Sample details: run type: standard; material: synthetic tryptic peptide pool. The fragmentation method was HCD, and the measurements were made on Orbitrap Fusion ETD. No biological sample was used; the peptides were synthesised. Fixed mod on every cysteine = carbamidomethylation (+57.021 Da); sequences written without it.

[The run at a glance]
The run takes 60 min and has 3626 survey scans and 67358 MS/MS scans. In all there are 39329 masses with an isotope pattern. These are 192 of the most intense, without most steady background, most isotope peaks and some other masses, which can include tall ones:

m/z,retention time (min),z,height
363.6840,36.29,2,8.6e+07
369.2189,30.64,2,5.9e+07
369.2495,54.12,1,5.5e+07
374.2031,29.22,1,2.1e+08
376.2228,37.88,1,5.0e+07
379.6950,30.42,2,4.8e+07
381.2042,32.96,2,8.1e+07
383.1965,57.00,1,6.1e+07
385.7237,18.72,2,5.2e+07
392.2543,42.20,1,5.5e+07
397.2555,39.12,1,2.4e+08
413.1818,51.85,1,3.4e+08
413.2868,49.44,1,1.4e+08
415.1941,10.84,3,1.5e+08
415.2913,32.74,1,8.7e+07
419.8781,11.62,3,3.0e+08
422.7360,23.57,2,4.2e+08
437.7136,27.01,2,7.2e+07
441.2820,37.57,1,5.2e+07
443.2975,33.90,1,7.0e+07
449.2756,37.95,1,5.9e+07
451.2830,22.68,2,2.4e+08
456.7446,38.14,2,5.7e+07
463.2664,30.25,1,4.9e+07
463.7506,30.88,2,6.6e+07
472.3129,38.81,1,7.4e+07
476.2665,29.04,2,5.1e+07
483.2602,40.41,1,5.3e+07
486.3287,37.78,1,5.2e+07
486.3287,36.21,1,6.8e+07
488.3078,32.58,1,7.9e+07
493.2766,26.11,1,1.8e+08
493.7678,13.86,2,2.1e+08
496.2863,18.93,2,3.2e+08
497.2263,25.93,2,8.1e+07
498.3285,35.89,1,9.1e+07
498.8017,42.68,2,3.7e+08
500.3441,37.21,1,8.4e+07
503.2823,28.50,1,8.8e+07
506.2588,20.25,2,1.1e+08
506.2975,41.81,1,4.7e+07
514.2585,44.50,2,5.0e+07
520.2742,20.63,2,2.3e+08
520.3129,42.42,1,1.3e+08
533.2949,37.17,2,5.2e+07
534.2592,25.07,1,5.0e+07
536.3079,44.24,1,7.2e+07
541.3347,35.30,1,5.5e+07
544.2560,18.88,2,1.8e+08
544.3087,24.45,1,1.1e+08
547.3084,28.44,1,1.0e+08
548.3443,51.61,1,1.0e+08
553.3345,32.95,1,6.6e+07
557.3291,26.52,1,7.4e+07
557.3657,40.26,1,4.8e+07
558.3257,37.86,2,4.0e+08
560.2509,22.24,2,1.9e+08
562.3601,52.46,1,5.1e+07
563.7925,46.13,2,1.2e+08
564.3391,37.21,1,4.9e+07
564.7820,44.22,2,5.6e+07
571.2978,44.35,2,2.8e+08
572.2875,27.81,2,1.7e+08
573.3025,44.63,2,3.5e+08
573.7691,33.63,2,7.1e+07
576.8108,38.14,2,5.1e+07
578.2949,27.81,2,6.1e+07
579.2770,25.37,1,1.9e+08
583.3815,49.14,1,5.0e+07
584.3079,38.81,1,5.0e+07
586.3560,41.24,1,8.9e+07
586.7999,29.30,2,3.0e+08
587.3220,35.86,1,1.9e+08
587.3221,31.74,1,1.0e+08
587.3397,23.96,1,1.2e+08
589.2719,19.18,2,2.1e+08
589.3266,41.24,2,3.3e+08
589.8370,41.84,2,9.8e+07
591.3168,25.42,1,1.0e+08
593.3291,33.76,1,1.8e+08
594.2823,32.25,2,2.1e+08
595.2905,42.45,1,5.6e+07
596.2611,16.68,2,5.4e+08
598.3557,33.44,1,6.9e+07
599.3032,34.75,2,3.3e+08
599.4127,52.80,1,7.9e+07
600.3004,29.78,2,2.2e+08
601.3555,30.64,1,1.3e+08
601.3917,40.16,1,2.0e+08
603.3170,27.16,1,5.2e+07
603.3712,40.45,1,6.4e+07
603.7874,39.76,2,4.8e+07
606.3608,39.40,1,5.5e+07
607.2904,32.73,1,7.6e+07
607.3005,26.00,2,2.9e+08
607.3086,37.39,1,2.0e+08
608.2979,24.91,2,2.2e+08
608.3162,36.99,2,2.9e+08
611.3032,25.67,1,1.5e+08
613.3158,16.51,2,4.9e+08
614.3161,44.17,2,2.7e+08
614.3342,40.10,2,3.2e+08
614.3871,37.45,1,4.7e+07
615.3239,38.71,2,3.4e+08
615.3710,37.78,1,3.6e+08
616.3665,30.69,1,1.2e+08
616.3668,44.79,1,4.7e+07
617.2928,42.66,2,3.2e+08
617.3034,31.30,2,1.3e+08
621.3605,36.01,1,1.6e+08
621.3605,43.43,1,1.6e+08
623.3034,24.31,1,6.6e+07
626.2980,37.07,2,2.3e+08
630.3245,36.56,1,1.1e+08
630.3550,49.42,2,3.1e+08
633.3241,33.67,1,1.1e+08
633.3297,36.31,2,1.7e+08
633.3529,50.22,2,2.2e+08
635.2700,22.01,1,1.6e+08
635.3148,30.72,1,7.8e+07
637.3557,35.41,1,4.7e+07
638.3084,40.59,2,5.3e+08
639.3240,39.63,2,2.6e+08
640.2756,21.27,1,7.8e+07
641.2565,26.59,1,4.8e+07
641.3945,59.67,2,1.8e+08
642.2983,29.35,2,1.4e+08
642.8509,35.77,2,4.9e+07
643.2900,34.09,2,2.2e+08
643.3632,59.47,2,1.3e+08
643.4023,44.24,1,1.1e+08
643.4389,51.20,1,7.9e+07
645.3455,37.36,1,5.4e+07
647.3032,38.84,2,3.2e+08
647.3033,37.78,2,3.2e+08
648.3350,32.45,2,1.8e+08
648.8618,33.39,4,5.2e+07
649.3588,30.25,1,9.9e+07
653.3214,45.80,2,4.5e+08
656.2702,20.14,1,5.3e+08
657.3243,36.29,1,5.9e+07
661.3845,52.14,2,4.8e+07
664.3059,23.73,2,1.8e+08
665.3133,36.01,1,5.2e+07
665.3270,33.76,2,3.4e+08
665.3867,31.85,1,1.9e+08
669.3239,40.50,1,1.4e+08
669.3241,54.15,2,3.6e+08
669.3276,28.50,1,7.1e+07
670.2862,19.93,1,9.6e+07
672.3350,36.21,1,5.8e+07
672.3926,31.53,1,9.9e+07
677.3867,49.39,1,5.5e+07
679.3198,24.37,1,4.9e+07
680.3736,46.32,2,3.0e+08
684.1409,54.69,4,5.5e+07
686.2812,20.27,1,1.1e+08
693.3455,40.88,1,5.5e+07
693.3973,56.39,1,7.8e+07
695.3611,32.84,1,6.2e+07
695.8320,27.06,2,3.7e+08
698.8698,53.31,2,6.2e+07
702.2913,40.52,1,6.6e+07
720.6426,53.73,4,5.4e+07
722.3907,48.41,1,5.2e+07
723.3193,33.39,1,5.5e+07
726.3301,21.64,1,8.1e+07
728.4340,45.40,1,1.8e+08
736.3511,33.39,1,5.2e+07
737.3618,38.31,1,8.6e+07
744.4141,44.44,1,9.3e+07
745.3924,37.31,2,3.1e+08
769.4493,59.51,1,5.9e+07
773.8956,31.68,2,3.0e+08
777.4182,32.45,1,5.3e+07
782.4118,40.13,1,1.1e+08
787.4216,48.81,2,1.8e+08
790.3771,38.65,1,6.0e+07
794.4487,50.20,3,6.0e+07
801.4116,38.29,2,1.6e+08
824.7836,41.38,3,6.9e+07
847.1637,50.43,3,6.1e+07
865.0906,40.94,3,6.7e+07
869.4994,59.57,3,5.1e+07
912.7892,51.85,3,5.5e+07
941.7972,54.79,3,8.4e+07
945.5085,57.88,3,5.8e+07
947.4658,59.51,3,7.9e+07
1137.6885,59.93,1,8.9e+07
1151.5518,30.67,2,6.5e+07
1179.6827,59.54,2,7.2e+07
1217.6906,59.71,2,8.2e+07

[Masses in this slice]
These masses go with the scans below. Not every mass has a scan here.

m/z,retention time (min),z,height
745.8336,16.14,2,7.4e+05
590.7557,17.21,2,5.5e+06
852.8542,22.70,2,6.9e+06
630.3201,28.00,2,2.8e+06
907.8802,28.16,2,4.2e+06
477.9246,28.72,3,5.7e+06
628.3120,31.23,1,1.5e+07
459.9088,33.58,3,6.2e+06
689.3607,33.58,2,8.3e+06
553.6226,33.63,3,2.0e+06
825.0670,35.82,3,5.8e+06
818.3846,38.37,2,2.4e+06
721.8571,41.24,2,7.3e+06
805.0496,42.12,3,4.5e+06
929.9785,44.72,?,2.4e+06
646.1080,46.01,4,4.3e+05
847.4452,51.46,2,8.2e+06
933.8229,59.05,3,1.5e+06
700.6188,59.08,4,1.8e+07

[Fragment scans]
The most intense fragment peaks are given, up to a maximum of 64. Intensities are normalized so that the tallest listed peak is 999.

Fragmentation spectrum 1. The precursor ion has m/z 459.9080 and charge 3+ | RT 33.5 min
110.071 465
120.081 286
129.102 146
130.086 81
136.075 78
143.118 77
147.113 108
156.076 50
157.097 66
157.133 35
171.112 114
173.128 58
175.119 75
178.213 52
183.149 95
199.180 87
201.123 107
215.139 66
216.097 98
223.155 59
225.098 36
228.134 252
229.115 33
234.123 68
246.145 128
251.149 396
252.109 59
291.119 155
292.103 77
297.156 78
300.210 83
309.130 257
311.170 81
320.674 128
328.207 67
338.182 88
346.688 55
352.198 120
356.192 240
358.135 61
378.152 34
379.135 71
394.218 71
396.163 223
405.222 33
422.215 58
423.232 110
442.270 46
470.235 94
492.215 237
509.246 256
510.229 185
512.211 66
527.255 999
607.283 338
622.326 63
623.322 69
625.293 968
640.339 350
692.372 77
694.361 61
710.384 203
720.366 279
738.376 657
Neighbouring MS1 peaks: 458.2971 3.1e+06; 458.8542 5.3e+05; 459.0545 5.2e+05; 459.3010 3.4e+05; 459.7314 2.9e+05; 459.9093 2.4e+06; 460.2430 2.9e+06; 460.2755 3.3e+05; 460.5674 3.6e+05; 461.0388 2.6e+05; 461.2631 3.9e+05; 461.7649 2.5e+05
Peak assignments: y3 +HSL (356.192) | y4 +N (470.235) | y5 +G (527.255) | y6 +L (640.339) | y6 2+ (320.674) | y12 3+ (422.215) | b2 +LH (251.149) | b3 +T (352.198) | b4 +A (423.232) | b6 +SD (625.293) | b7 +L (738.376) | y2-H2O (201.123) | y3-H2O (338.182) | y5-H2O (509.246) | y5-NH3 (510.229) | y6-H2O (622.326) | b4-H2O (405.222) | b6-H2O (607.283) | b7-H2O (720.366) | a2 (223.155) | a7 (710.384) | internal-LG-CO (143.118) | internal-LG (171.112) | internal-HS (225.098) | internal-DL (229.115) | internal-NH (252.109) | internal-GNH (309.130) | internal-GNHS (396.163) | H immonium (110.071)
Call: LHTASDLLGNHSL (99%)

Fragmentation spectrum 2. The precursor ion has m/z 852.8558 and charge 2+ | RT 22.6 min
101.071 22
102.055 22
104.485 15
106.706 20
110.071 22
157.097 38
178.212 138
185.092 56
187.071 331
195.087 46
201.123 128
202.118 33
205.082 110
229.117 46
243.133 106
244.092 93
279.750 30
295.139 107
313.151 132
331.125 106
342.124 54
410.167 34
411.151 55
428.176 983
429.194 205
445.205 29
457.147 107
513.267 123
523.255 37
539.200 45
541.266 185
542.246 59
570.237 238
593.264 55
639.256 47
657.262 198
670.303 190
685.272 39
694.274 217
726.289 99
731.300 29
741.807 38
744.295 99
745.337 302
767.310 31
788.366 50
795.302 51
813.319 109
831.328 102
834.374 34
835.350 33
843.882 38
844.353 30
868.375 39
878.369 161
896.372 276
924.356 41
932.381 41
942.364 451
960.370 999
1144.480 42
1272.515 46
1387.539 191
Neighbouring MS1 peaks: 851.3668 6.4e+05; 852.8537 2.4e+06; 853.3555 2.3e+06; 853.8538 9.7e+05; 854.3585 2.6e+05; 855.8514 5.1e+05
Peak assignments: y2 +EG (205.082) | y7 (745.337) | b2 +GH (195.087) | b3 +M[Oxidation] (342.124) | b4 +D (457.147) | b5 +L (570.237) | b6 +S (657.262) | b7 +S (744.295) | b8 +S (831.328) | b9 +E (960.370) | b12 +PSQ (1272.515) | b13 +D (1387.539) | b13 2+ (694.274) | y2-H2O (187.071) | b6-CH4SO (593.264) | b6-H2O (639.256) | b7-H2O (726.289) | b8-H2O (813.319) | b9-CH4SO (896.372) | b9-H2O (942.364) | b13-H2O 2+ (685.272) | b14-H2O 2+ (741.807) | a5 (542.246) | a9 (932.381) | internal-PS-CO (157.097) | internal-PS (185.092) | internal-LS (201.123) | internal-DL (229.117) | internal-IE (243.133) | internal-QD (244.092) | internal-PSQ-H2O (295.139) | internal-PSQ (313.151) | internal-SQD (331.125) | internal-PSQD (428.176) | internal-PSQDI (541.266) | internal-PSQDIE (670.303) | Q immonium (101.071) | E immonium (102.055) | H immonium (110.071)
Call: GHM[Oxidation]DLSSSEPSQDIEG (99%)

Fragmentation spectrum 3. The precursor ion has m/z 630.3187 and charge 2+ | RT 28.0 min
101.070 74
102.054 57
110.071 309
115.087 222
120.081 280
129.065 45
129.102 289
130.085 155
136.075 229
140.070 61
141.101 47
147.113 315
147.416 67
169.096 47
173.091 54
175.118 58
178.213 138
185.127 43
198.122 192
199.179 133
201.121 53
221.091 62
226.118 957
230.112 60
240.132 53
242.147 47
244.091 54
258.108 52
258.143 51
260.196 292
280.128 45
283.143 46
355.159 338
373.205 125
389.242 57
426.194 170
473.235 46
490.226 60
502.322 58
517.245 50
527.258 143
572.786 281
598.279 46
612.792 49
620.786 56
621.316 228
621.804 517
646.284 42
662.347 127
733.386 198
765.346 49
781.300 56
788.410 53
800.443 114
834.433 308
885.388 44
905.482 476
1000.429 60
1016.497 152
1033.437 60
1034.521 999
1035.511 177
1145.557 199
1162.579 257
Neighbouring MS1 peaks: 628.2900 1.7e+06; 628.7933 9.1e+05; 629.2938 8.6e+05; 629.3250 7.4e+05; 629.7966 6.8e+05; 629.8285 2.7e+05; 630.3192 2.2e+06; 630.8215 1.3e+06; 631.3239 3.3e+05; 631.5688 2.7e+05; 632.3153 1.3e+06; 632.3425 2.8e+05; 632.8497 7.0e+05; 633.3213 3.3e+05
Peak assignments: y1 +K (147.113) | y2 +L (260.196) | y3 +E (389.242) | y4 +L (502.322) | y5 +C (662.347) | y6 +A (733.386) | y7 +T (834.433) | y8 +A (905.482) | y9 +E (1034.521) | y10 +Q (1162.579) | b2 +PQ (226.118) | b3 +E (355.159) | b4 +A (426.194) | b5 +T (527.258) | b6 +A (598.279) | b9 +CLE (1000.429) | y1-H2O (129.102) | y1-NH3 (130.085) | y9-H2O (1016.497) | y10-NH3 (1145.557) | y10-H2O 2+ (572.786) | a2 (198.122) | precursor-H2O 2+ (621.316) | precursor-NH3 2+ (621.804) | internal-AT (173.091) | internal-QE-CO (230.112) | internal-QE (258.108) | Q immonium (101.070) | E immonium (102.054) | y9 iso1 (1035.511)
Call: PQEATACLELK (99%)

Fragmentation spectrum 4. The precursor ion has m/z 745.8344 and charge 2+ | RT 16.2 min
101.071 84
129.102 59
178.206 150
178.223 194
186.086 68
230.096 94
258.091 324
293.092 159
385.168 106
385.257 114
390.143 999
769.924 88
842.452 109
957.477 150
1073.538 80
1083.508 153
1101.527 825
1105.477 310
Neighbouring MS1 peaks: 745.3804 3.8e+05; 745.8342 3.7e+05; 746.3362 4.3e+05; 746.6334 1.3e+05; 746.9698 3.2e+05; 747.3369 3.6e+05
Peak assignments: y2 +CN (293.092) | y3 +P (390.143) | y11 (1105.477) | b9 (842.452) | b10 +D (957.477) | b12 +GS (1101.527) | b12-H2O (1083.508) | a12 (1073.538) | internal-PC-CO (230.096) | internal-PC (258.091) | Q immonium (101.071)
Call: GSQLSARAADGSPCN (90%)

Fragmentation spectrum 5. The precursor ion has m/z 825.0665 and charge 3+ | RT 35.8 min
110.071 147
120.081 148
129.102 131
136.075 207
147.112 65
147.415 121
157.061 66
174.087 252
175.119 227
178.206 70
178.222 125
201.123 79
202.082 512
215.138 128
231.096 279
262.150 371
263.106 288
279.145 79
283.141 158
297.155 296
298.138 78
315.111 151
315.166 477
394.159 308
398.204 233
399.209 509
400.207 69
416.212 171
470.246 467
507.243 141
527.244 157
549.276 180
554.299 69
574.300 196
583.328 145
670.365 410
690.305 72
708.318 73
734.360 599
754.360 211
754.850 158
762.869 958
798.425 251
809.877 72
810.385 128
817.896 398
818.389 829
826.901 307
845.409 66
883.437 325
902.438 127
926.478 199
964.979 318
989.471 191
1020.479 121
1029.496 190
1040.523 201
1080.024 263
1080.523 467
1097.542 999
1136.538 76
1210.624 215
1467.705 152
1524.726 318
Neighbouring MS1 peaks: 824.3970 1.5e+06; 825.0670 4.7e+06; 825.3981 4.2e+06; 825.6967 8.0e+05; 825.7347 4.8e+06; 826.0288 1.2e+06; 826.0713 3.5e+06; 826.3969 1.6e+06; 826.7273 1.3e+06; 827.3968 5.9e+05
Peak assignments: y1 +R (175.119) | y2 +S (262.150) | y3 +H (399.209) | y4 +A (470.246) | y5 +L (583.328) | y6 +S (670.365) | y7 +Q (798.425) | y8 +Q (926.478) | y9 +N (1040.523) | y10 +G (1097.542) | y10 2+ (549.276) | y11 +I (1210.624) | y13 +PC (1467.705) | y13 2+ (734.360) | y14 +G (1524.726) | y14 2+ (762.869) | y15 2+ +Q (826.901) | y16 2+ +I (883.437) | y17 2+ +Y (964.979) | y18 2+ +E (1029.496) | y19 2+ +T (1080.024) | b2 +NS (202.082) | b3 +L (315.166) | b4 +T (416.212) | b6 +EY (708.318) | y10-NH3 (1080.523) | y14-NH3 2+ (754.360) | y15-H2O 2+ (817.896) | y15-NH3 2+ (818.389) | y18-H2O 2+ (1020.479) | b3-H2O (297.155) | b3-NH3 (298.138) | b4-H2O (398.204) | b5-H2O (527.244) | b6-H2O (690.305) | a2 (174.087) | internal-SL (201.123) | internal-LT (215.138) | internal-TE (231.096) | internal-QGP (283.141) | internal-GPC (315.111) | internal-TEY (394.159) | internal-LTEY (507.243) | H immonium (110.071) | Y immonium (136.075) | y3 iso1 (400.207) | y14-NH3 2+ iso1 (754.850)
Call: NSLTEYIQGPCIGNQQSLAHSR (99%)

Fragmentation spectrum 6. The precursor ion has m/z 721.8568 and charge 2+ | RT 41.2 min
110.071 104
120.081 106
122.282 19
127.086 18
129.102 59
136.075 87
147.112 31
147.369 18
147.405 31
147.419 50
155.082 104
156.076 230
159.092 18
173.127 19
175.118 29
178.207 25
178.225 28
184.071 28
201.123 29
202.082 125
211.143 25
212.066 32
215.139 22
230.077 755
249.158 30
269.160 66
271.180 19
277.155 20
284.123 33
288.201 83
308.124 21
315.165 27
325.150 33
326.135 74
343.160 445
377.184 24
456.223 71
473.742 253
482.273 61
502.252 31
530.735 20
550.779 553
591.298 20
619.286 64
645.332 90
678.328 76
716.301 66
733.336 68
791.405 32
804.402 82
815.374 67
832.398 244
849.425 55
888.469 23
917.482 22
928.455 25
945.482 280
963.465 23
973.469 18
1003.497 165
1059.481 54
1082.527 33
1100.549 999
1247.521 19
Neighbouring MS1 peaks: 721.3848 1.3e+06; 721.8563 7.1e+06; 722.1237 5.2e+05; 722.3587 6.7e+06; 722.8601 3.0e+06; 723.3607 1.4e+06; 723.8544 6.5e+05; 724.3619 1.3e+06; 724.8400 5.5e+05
Peak assignments: y1 +H (156.076) | y2 +I (269.160) | y4 +NV (482.273) | y5 +Y (645.332) | y7 +GF (849.425) | y8 2+ +P (473.742) | y9 +G (1003.497) | y9 2+ (502.252) | y10 +P (1100.549) | y10 2+ (550.779) | b2 +ND (230.077) | b3 +I (343.160) | y7-NH3 (832.398) | b2-H2O (212.066) | b3-H2O (325.150) | b3-NH3 (326.135) | a2 (202.082) | a3 (315.165) | internal-PG-CO (127.086) | internal-PG (155.082) | internal-IP (211.143) | internal-YNV (377.184) | internal-PGPGF (456.223) | internal-PGPGFY (619.286) | internal-PGFYNV (678.328) | H immonium (110.071) | F immonium (120.081) | Y immonium (136.075)
Call: NDIPGPGFYNVIH (99%)

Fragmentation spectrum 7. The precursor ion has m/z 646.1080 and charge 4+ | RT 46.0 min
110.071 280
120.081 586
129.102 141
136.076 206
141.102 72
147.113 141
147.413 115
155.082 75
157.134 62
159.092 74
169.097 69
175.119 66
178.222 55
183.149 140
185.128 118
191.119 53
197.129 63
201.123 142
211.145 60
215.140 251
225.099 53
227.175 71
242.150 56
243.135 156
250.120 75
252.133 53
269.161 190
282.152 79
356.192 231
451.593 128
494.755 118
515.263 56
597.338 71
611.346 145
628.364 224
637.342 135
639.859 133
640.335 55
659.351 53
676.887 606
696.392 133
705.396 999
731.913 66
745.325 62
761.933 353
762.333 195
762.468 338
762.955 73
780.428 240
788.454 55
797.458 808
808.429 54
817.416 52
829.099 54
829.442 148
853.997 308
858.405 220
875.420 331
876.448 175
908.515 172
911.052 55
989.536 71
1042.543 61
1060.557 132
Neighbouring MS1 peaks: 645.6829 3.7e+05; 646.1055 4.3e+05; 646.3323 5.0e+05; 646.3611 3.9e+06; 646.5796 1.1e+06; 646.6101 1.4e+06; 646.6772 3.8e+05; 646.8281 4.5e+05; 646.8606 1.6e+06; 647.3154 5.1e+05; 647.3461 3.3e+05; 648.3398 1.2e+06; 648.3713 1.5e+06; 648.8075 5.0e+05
Peak assignments: y2 +HL (269.161) | y3 +S (356.192) | y7 (780.428) | y8 +K (908.515) | y11 2+ +PLH (628.364) | y12 2+ +P (676.887) | y12 3+ (451.593) | y13 2+ +G (705.396) | y14 2+ +L (761.933) | y15 2+ +A (797.458) | y16 2+ +L (853.997) | b2 +LE (243.135) | b6 (762.333) | b7 +L (875.420) | y13-H2O 2+ (696.392) | y15-H2O 2+ (788.454) | b6-NH3 (745.325) | b7-NH3 (858.405) | a2 (215.140) | internal-GP (155.082) | internal-LA-CO (157.134) | internal-PL-CO (183.149) | internal-LA (185.128) | internal-IS (201.123) | internal-PL (211.145) | internal-SH (225.099) | internal-LL (227.175) | internal-ALG (242.150) | internal-GPP (252.133) | H immonium (110.071) | Y immonium (136.076)
Call: LENYQNLLALGPPLHKPDVISHL (99%)

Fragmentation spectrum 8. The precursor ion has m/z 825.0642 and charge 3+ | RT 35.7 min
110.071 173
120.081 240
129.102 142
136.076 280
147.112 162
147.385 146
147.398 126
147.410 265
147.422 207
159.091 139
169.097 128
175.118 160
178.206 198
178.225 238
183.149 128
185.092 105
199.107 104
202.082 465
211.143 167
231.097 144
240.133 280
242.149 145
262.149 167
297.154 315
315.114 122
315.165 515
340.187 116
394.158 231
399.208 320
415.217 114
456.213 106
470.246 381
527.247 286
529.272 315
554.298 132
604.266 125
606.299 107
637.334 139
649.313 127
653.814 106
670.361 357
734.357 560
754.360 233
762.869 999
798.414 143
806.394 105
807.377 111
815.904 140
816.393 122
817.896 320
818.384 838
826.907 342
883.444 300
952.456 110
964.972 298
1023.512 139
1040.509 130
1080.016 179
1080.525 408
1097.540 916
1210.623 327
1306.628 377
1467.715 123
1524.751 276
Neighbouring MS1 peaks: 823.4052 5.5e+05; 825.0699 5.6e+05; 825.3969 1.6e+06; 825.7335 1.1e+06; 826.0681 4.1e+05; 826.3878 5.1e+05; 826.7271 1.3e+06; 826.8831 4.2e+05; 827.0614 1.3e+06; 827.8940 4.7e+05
The same precursor as scan 5 and at about the same time. Recurring here: that scan's y10, y11, y13, y13 2+, y14 2+, y16 2+, y17 2+ and y19 2+.
Peak assignments: y1 +R (175.118) | y2 +S (262.149) | y3 +H (399.208) | y4 +A (470.246) | y6 +SL (670.361) | y7 +Q (798.414) | y10 +GNQ (1097.540) | y11 +I (1210.623) | y13 +PC (1467.715) | y13 2+ (734.357) | y14 2+ +G (762.869) | y16 2+ +IQ (883.444) | y17 2+ +Y (964.972) | y19 2+ +TE (1080.016) | b2 +NS (202.082) | b3 +L (315.165) | y10-NH3 (1080.525) | y14-NH3 2+ (754.360) | y15-H2O 2+ (817.896) | y15-NH3 2+ (818.384) | b3-H2O (297.154) | b5-H2O (527.247) | internal-TE (231.097) | internal-IQ (242.149) | internal-GPC (315.114) | internal-TEY (394.158) | H immonium (110.071) | Y immonium (136.076)
Call: NSLTEYIQGPCIGNQQSLAHSR (99%)

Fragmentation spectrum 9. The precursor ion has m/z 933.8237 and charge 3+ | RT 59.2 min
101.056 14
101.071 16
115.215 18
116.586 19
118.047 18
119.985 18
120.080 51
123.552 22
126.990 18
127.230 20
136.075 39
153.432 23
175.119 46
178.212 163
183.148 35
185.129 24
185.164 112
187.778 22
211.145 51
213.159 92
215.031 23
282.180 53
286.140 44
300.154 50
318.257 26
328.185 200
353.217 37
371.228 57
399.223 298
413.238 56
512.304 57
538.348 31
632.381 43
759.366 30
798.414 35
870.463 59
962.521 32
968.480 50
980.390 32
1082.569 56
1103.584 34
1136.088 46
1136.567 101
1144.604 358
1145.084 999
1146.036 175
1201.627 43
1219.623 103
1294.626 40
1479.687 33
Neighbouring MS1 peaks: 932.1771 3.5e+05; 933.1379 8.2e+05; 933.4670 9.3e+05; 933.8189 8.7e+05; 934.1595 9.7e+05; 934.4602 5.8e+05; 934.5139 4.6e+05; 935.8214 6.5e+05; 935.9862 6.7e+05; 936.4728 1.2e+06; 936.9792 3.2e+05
Peak assignments: y1 +R (175.119) | y4 +HLL (538.348) | y6 +ME (798.414) | y9 +GNL (1082.569) | y10 +H (1219.623) | y12 +ME (1479.687) | y16 2+ (968.480) | y20 2+ (1144.604) | b2 +LV (213.159) | b3 +D (328.185) | b4 +A (399.223) | b5 +I (512.304) | y10-H2O (1201.627) | y20-NH3 2+ (1136.088) | a2 (185.164) | a4 (371.228) | internal-AIP (282.180) | internal-VDA (286.140) | internal-DAI (300.154) | internal-AIPA (353.217)
Call: LVDAIPALADELVMEHGNLMEHLLR (90%)

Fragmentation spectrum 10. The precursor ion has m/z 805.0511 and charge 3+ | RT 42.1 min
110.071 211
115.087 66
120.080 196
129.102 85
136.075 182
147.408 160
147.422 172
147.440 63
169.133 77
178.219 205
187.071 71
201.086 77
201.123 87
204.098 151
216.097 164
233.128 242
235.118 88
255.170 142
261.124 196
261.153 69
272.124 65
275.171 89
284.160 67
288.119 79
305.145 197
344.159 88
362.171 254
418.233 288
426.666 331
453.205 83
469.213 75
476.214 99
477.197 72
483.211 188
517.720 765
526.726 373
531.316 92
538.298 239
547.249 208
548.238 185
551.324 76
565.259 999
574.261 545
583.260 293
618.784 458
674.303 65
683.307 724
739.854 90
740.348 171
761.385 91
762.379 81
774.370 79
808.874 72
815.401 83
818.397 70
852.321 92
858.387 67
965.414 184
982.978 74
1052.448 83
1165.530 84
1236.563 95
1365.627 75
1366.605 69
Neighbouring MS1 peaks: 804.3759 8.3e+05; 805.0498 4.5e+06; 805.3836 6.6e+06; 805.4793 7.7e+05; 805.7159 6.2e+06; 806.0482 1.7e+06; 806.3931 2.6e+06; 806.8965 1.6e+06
Peak assignments: y2 +NA (204.098) | y3 +T (305.145) | y5 +PY (565.259) | y7 +PV (761.385) | b2 +HP (235.118) | b7 (852.321) | b7 2+ (426.666) | b8 +I (965.414) | b8 2+ (483.211) | b9 +S (1052.448) | b9 2+ (526.726) | b10 +L (1165.530) | b10 2+ (583.260) | b11 +A (1236.563) | b11 2+ (618.784) | b12 +E (1365.627) | b12 2+ (683.307) | b13 2+ +L (739.854) | y2-NH3 (187.071) | y3-NH3 (288.119) | y5-H2O (547.249) | y5-NH3 (548.238) | b9-H2O 2+ (517.720) | b10-H2O 2+ (574.261) | b12-H2O 2+ (674.303) | b14-H2O 2+ (774.370) | internal-AE (201.086) | internal-IS (201.123) | internal-TN (216.097) | internal-PY-CO (233.128) | internal-PY (261.124) | internal-SSP (272.124) | internal-SPV (284.160) | internal-PYT-H2O (344.159) | internal-PYT (362.171) | internal-PYTN (476.214) | H immonium (110.071) | Y immonium (136.075) | y7 iso1 (762.379)
Call: HPSHDYDISLAELSSPVPYTNA (99%)

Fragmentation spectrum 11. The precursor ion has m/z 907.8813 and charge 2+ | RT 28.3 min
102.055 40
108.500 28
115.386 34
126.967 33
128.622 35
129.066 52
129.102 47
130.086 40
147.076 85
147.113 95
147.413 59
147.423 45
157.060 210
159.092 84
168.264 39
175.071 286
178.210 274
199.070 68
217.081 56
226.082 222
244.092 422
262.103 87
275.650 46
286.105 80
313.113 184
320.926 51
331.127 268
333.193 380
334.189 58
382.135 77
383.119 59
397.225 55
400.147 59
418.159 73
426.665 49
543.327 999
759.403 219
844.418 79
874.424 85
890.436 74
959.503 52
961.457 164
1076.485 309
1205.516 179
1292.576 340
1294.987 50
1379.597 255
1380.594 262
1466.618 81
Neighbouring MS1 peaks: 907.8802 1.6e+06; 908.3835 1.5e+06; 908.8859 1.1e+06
Peak assignments: y1 +K (147.113) | y2 +W (333.193) | y4 +PL (543.327) | y6 +SE (759.403) | y7 +D (874.424) | y8 +S (961.457) | y9 +D (1076.485) | y10 +E (1205.516) | y11 +S (1292.576) | y12 +S (1379.597) | y13 +S (1466.618) | b2 +SS (175.071) | b3 +S (262.103) | y1-H2O (129.102) | y1-NH3 (130.086) | b2-H2O (157.060) | b3-H2O (244.092) | b4-H2O (331.127) | b5-H2O (418.159) | a2 (147.076) | internal-SE-H2O (199.070) | internal-SE (217.081) | internal-PLW (397.225) | E immonium (102.055) | W immonium (159.092) | y12 iso1 (1380.594)
Call: SSSSSSSEDSDSEPLWK (99%)

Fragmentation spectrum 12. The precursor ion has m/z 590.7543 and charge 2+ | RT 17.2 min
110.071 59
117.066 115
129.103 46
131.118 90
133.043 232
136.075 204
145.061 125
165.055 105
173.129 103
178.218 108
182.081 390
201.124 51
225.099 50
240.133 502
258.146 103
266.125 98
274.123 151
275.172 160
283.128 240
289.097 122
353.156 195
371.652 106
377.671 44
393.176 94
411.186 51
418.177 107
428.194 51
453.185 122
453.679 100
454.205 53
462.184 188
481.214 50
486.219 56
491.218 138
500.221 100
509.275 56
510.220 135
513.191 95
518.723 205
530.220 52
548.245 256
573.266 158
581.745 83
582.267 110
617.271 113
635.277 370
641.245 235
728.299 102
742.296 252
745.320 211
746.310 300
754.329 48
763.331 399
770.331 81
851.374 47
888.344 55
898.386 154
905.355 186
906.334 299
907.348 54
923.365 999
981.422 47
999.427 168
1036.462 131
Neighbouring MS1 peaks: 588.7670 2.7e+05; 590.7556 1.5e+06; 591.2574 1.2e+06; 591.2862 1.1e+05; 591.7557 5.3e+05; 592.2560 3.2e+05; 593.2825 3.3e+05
Peak assignments: y1 +Y (182.081) | y2 +T (283.128) | y3 +Q (411.186) | y4 +H (548.245) | y5 +S (635.277) | y6 +Q (763.331) | y7 +C (923.365) | y7 2+ (462.184) | y8 +L (1036.462) | y8 2+ (518.723) | b2 +GS (145.061) | b3 +L (258.146) | b4 +C (418.177) | b7 +QSH (770.331) | b8 +Q (898.386) | b9 +T (999.427) | b9 2+ (500.221) | y3-H2O (393.176) | y4-H2O (530.220) | y5-H2O (617.271) | y6-H2O (745.320) | y6-NH3 (746.310) | y7-H2O (905.355) | y7-NH3 (906.334) | y7-H2O 2+ (453.185) | y7-NH3 2+ (453.679) | y8-NH3 2+ (510.220) | b3-H2O (240.133) | b9-H2O (981.422) | b9-H2O 2+ (491.218) | a2 (117.066) | precursor-H2O 2+ (581.745) | internal-SL-CO (173.129) | internal-SL (201.124) | internal-SH (225.099) | internal-HQ (266.125) | internal-LC (274.123) | internal-CQ (289.097) | internal-QSH (353.156) | internal-SHQT (454.205) | internal-QSHQ (481.214) | internal-CQSH (513.191) | H immonium (110.071) | C(cam) immonium (133.043) | Y immonium (136.075) | y7-NH3 iso1 (907.348)
Call: GSLCQSHQTY (99%)

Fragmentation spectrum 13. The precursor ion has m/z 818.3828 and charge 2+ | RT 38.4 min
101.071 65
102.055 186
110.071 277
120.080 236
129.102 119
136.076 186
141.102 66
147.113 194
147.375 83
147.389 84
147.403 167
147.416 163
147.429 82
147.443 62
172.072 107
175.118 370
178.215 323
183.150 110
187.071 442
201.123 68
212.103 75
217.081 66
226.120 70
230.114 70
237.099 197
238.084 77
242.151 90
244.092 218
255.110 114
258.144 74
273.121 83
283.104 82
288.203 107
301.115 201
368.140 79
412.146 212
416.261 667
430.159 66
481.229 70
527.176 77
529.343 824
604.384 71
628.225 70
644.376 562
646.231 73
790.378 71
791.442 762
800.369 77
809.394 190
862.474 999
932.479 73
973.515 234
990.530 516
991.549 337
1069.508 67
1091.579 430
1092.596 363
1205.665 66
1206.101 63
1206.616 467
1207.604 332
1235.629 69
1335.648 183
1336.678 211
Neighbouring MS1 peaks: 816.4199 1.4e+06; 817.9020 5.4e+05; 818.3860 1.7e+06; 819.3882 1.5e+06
Peak assignments: y1 +R (175.118) | y2 +L (288.203) | y4 +GA (416.261) | y5 +I (529.343) | y6 +D (644.376) | y7 +F (791.442) | y8 +A (862.474) | y9 +Q (990.530) | y10 +T (1091.579) | y11 +D (1206.616) | y12 +E (1335.648) | b3 +GGG (172.072) | b4 +E (301.115) | b5 +E (430.159) | b7 +DT (646.231) | y9-NH3 (973.515) | b4-H2O (283.104) | b5-H2O (412.146) | b6-H2O (527.176) | b7-H2O (628.225) | a4 (273.121) | precursor-H2O 2+ (809.394) | internal-GE (187.071) | internal-TQ-H2O (212.103) | internal-DT (217.081) | internal-TQ (230.114) | internal-IGA (242.151) | internal-GGE (244.092) | Q immonium (101.071) | E immonium (102.055) | F immonium (120.080) | y9 iso1 (991.549) | y10 iso1 (1092.596) | y11 iso1 (1207.604)
Call: GGGEEDTQAFDIGALR (99%)

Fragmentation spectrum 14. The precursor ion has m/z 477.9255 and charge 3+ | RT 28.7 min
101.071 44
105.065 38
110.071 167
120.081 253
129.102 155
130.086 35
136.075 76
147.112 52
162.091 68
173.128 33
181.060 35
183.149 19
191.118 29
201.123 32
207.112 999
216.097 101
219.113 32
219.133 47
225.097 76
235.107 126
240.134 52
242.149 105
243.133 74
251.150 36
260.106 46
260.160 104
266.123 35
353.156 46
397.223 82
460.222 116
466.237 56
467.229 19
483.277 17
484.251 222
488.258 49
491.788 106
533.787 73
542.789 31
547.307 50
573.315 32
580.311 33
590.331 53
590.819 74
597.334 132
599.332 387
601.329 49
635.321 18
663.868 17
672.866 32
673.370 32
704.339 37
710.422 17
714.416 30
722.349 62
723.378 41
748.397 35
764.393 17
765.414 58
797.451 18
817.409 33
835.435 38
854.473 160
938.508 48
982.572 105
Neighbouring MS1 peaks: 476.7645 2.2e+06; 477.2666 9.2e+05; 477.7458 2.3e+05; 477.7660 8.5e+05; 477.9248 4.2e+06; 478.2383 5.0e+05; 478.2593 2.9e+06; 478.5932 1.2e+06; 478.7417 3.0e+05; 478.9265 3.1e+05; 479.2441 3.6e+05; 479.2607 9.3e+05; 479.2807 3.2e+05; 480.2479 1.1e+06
Peak assignments: y2 +QL (260.160) | y3 +H (397.223) | y4 +S (484.251) | y5 +I (597.334) | y6 +L (710.422) | y7 +S (797.451) | y8 +G (854.473) | y9 +K (982.572) | y9 2+ (491.788) | y11 2+ +SQ (599.332) | y12 2+ +F (672.866) | b2 +SF (235.107) | b6 (635.321) | b7 +S (722.349) | b8 +L (835.435) | y2-H2O (242.149) | y2-NH3 (243.133) | y4-H2O (466.237) | y4-NH3 (467.229) | y5-NH3 (580.311) | y9-NH3 2+ (483.277) | y10-NH3 2+ (547.307) | y11-H2O 2+ (590.331) | y11-NH3 2+ (590.819) | y12-H2O 2+ (663.868) | b7-H2O (704.339) | b8-H2O (817.409) | a2 (207.112) | internal-SL-CO (173.128) | internal-SL (201.123) | internal-SQ (216.097) | internal-SH (225.097) | internal-HQ (266.123) | internal-SHQ (353.156) | Q immonium (101.071) | H immonium (110.071) | F immonium (120.081) | y12 2+ iso1 (673.370)
Call: SFSQKGSLISHQL (99%)

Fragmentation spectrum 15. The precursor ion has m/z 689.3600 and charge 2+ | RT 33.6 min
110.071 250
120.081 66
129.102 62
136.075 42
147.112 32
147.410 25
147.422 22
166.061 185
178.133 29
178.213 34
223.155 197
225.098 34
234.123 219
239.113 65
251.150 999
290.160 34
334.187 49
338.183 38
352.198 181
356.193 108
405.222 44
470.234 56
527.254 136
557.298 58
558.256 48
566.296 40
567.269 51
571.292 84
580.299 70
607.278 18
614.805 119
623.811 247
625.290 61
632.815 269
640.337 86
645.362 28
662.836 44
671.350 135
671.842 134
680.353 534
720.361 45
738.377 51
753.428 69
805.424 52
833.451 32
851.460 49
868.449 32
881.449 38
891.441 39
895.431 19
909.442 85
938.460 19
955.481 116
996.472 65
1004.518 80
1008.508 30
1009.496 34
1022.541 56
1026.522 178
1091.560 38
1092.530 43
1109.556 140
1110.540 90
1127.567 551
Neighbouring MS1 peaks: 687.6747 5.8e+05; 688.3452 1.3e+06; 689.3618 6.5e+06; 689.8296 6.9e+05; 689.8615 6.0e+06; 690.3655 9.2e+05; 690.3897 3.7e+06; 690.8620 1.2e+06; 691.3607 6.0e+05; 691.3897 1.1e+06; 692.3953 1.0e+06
Same neutral mass as scan 1, in a different charge state and at about the same time. Shared peaks include that scan's b2, b3, b6, b7, y3, y4, y5 and y6.
Peak assignments: y3 +HSL (356.193) | y4 +N (470.234) | y5 +G (527.254) | y6 +L (640.337) | y7 +L (753.428) | y8 +D (868.449) | y9 +S (955.481) | y10 +A (1026.522) | y11 +T (1127.567) | y12 2+ +H (632.815) | b2 +LH (251.150) | b3 +T (352.198) | b6 +ASD (625.290) | b7 +L (738.377) | b8 +L (851.460) | b11 2+ +GNH (580.299) | b12 2+ +S (623.811) | y3-H2O (338.183) | y9-NH3 (938.460) | y10-H2O (1008.508) | y10-NH3 (1009.496) | y11-H2O (1109.556) | y11-NH3 (1110.540) | b3-H2O (334.187) | b4-H2O (405.222) | b6-H2O (607.278) | b7-H2O (720.361) | b8-H2O (833.451) | b10-H2O (1004.518) | b11-H2O 2+ (571.292) | b12-H2O 2+ (614.805) | a2 (223.155) | precursor-H2O 2+ (680.353) | internal-HS (225.098) | internal-HT (239.113) | H immonium (110.071)
Call: LHTASDLLGNHSL (99%)

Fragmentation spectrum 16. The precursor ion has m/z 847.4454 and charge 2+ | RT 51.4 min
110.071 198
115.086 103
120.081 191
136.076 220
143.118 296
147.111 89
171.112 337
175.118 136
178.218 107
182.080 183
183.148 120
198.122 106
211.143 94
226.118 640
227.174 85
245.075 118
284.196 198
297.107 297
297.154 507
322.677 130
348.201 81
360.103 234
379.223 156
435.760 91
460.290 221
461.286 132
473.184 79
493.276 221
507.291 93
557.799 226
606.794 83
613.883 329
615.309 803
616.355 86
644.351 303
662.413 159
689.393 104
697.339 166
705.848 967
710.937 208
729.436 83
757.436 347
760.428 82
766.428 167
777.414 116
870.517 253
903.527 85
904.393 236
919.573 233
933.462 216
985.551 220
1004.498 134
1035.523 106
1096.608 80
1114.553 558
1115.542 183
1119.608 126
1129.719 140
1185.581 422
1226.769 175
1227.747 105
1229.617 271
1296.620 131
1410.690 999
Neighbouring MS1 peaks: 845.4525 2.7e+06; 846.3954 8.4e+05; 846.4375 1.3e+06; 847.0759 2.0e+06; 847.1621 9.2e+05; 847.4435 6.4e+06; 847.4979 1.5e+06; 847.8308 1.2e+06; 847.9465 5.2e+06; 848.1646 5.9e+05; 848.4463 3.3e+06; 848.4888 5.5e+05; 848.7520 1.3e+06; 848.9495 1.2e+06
Peak assignments: y1 +Y (182.080) | y2 +D (297.107) | y7 (904.393) | y9 +PL (1114.553) | y10 +A (1185.581) | y12 +PQ (1410.690) | y12 2+ (705.848) | b2 +GI (171.112) | b3 +I (284.196) | y11-NH3 (1296.620) | y12-NH3 2+ (697.339) | a2 (143.118) | internal-PQA (297.154) | internal-PLH (348.201) | internal-DED (360.103) | internal-PLHL (461.286) | internal-LDED (473.184) | internal-PQAPL (507.291) | internal-PQAPLH (644.351) | internal-PLHLLD (689.393) | H immonium (110.071) | Y immonium (136.076) | y9 iso1 (1115.542)
Call: GIIPQAPLHLLDEDY (99%)

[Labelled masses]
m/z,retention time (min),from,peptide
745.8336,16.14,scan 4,GSQLSARAADGSPCN
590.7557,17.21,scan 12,GSLCQSHQTY
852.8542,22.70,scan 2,GHM[Oxidation]DLSSSEPSQDIEG
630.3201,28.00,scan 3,PQEATACLELK
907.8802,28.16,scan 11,SSSSSSSEDSDSEPLWK
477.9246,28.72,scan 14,SFSQKGSLISHQL
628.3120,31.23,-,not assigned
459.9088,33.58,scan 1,LHTASDLLGNHSL
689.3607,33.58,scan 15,LHTASDLLGNHSL
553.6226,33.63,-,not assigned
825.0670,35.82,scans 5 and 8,NSLTEYIQGPCIGNQQSLAHSR
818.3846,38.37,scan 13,GGGEEDTQAFDIGALR
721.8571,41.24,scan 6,NDIPGPGFYNVIH
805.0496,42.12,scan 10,HPSHDYDISLAELSSPVPYTNA
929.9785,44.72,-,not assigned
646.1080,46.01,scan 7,LENYQNLLALGPPLHKPDVISHL
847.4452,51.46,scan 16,GIIPQAPLHLLDEDY
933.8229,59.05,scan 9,LVDAIPALADELVMEHGNLMEHLLR
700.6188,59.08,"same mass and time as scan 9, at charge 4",LVDAIPALADELVMEHGNLMEHLLR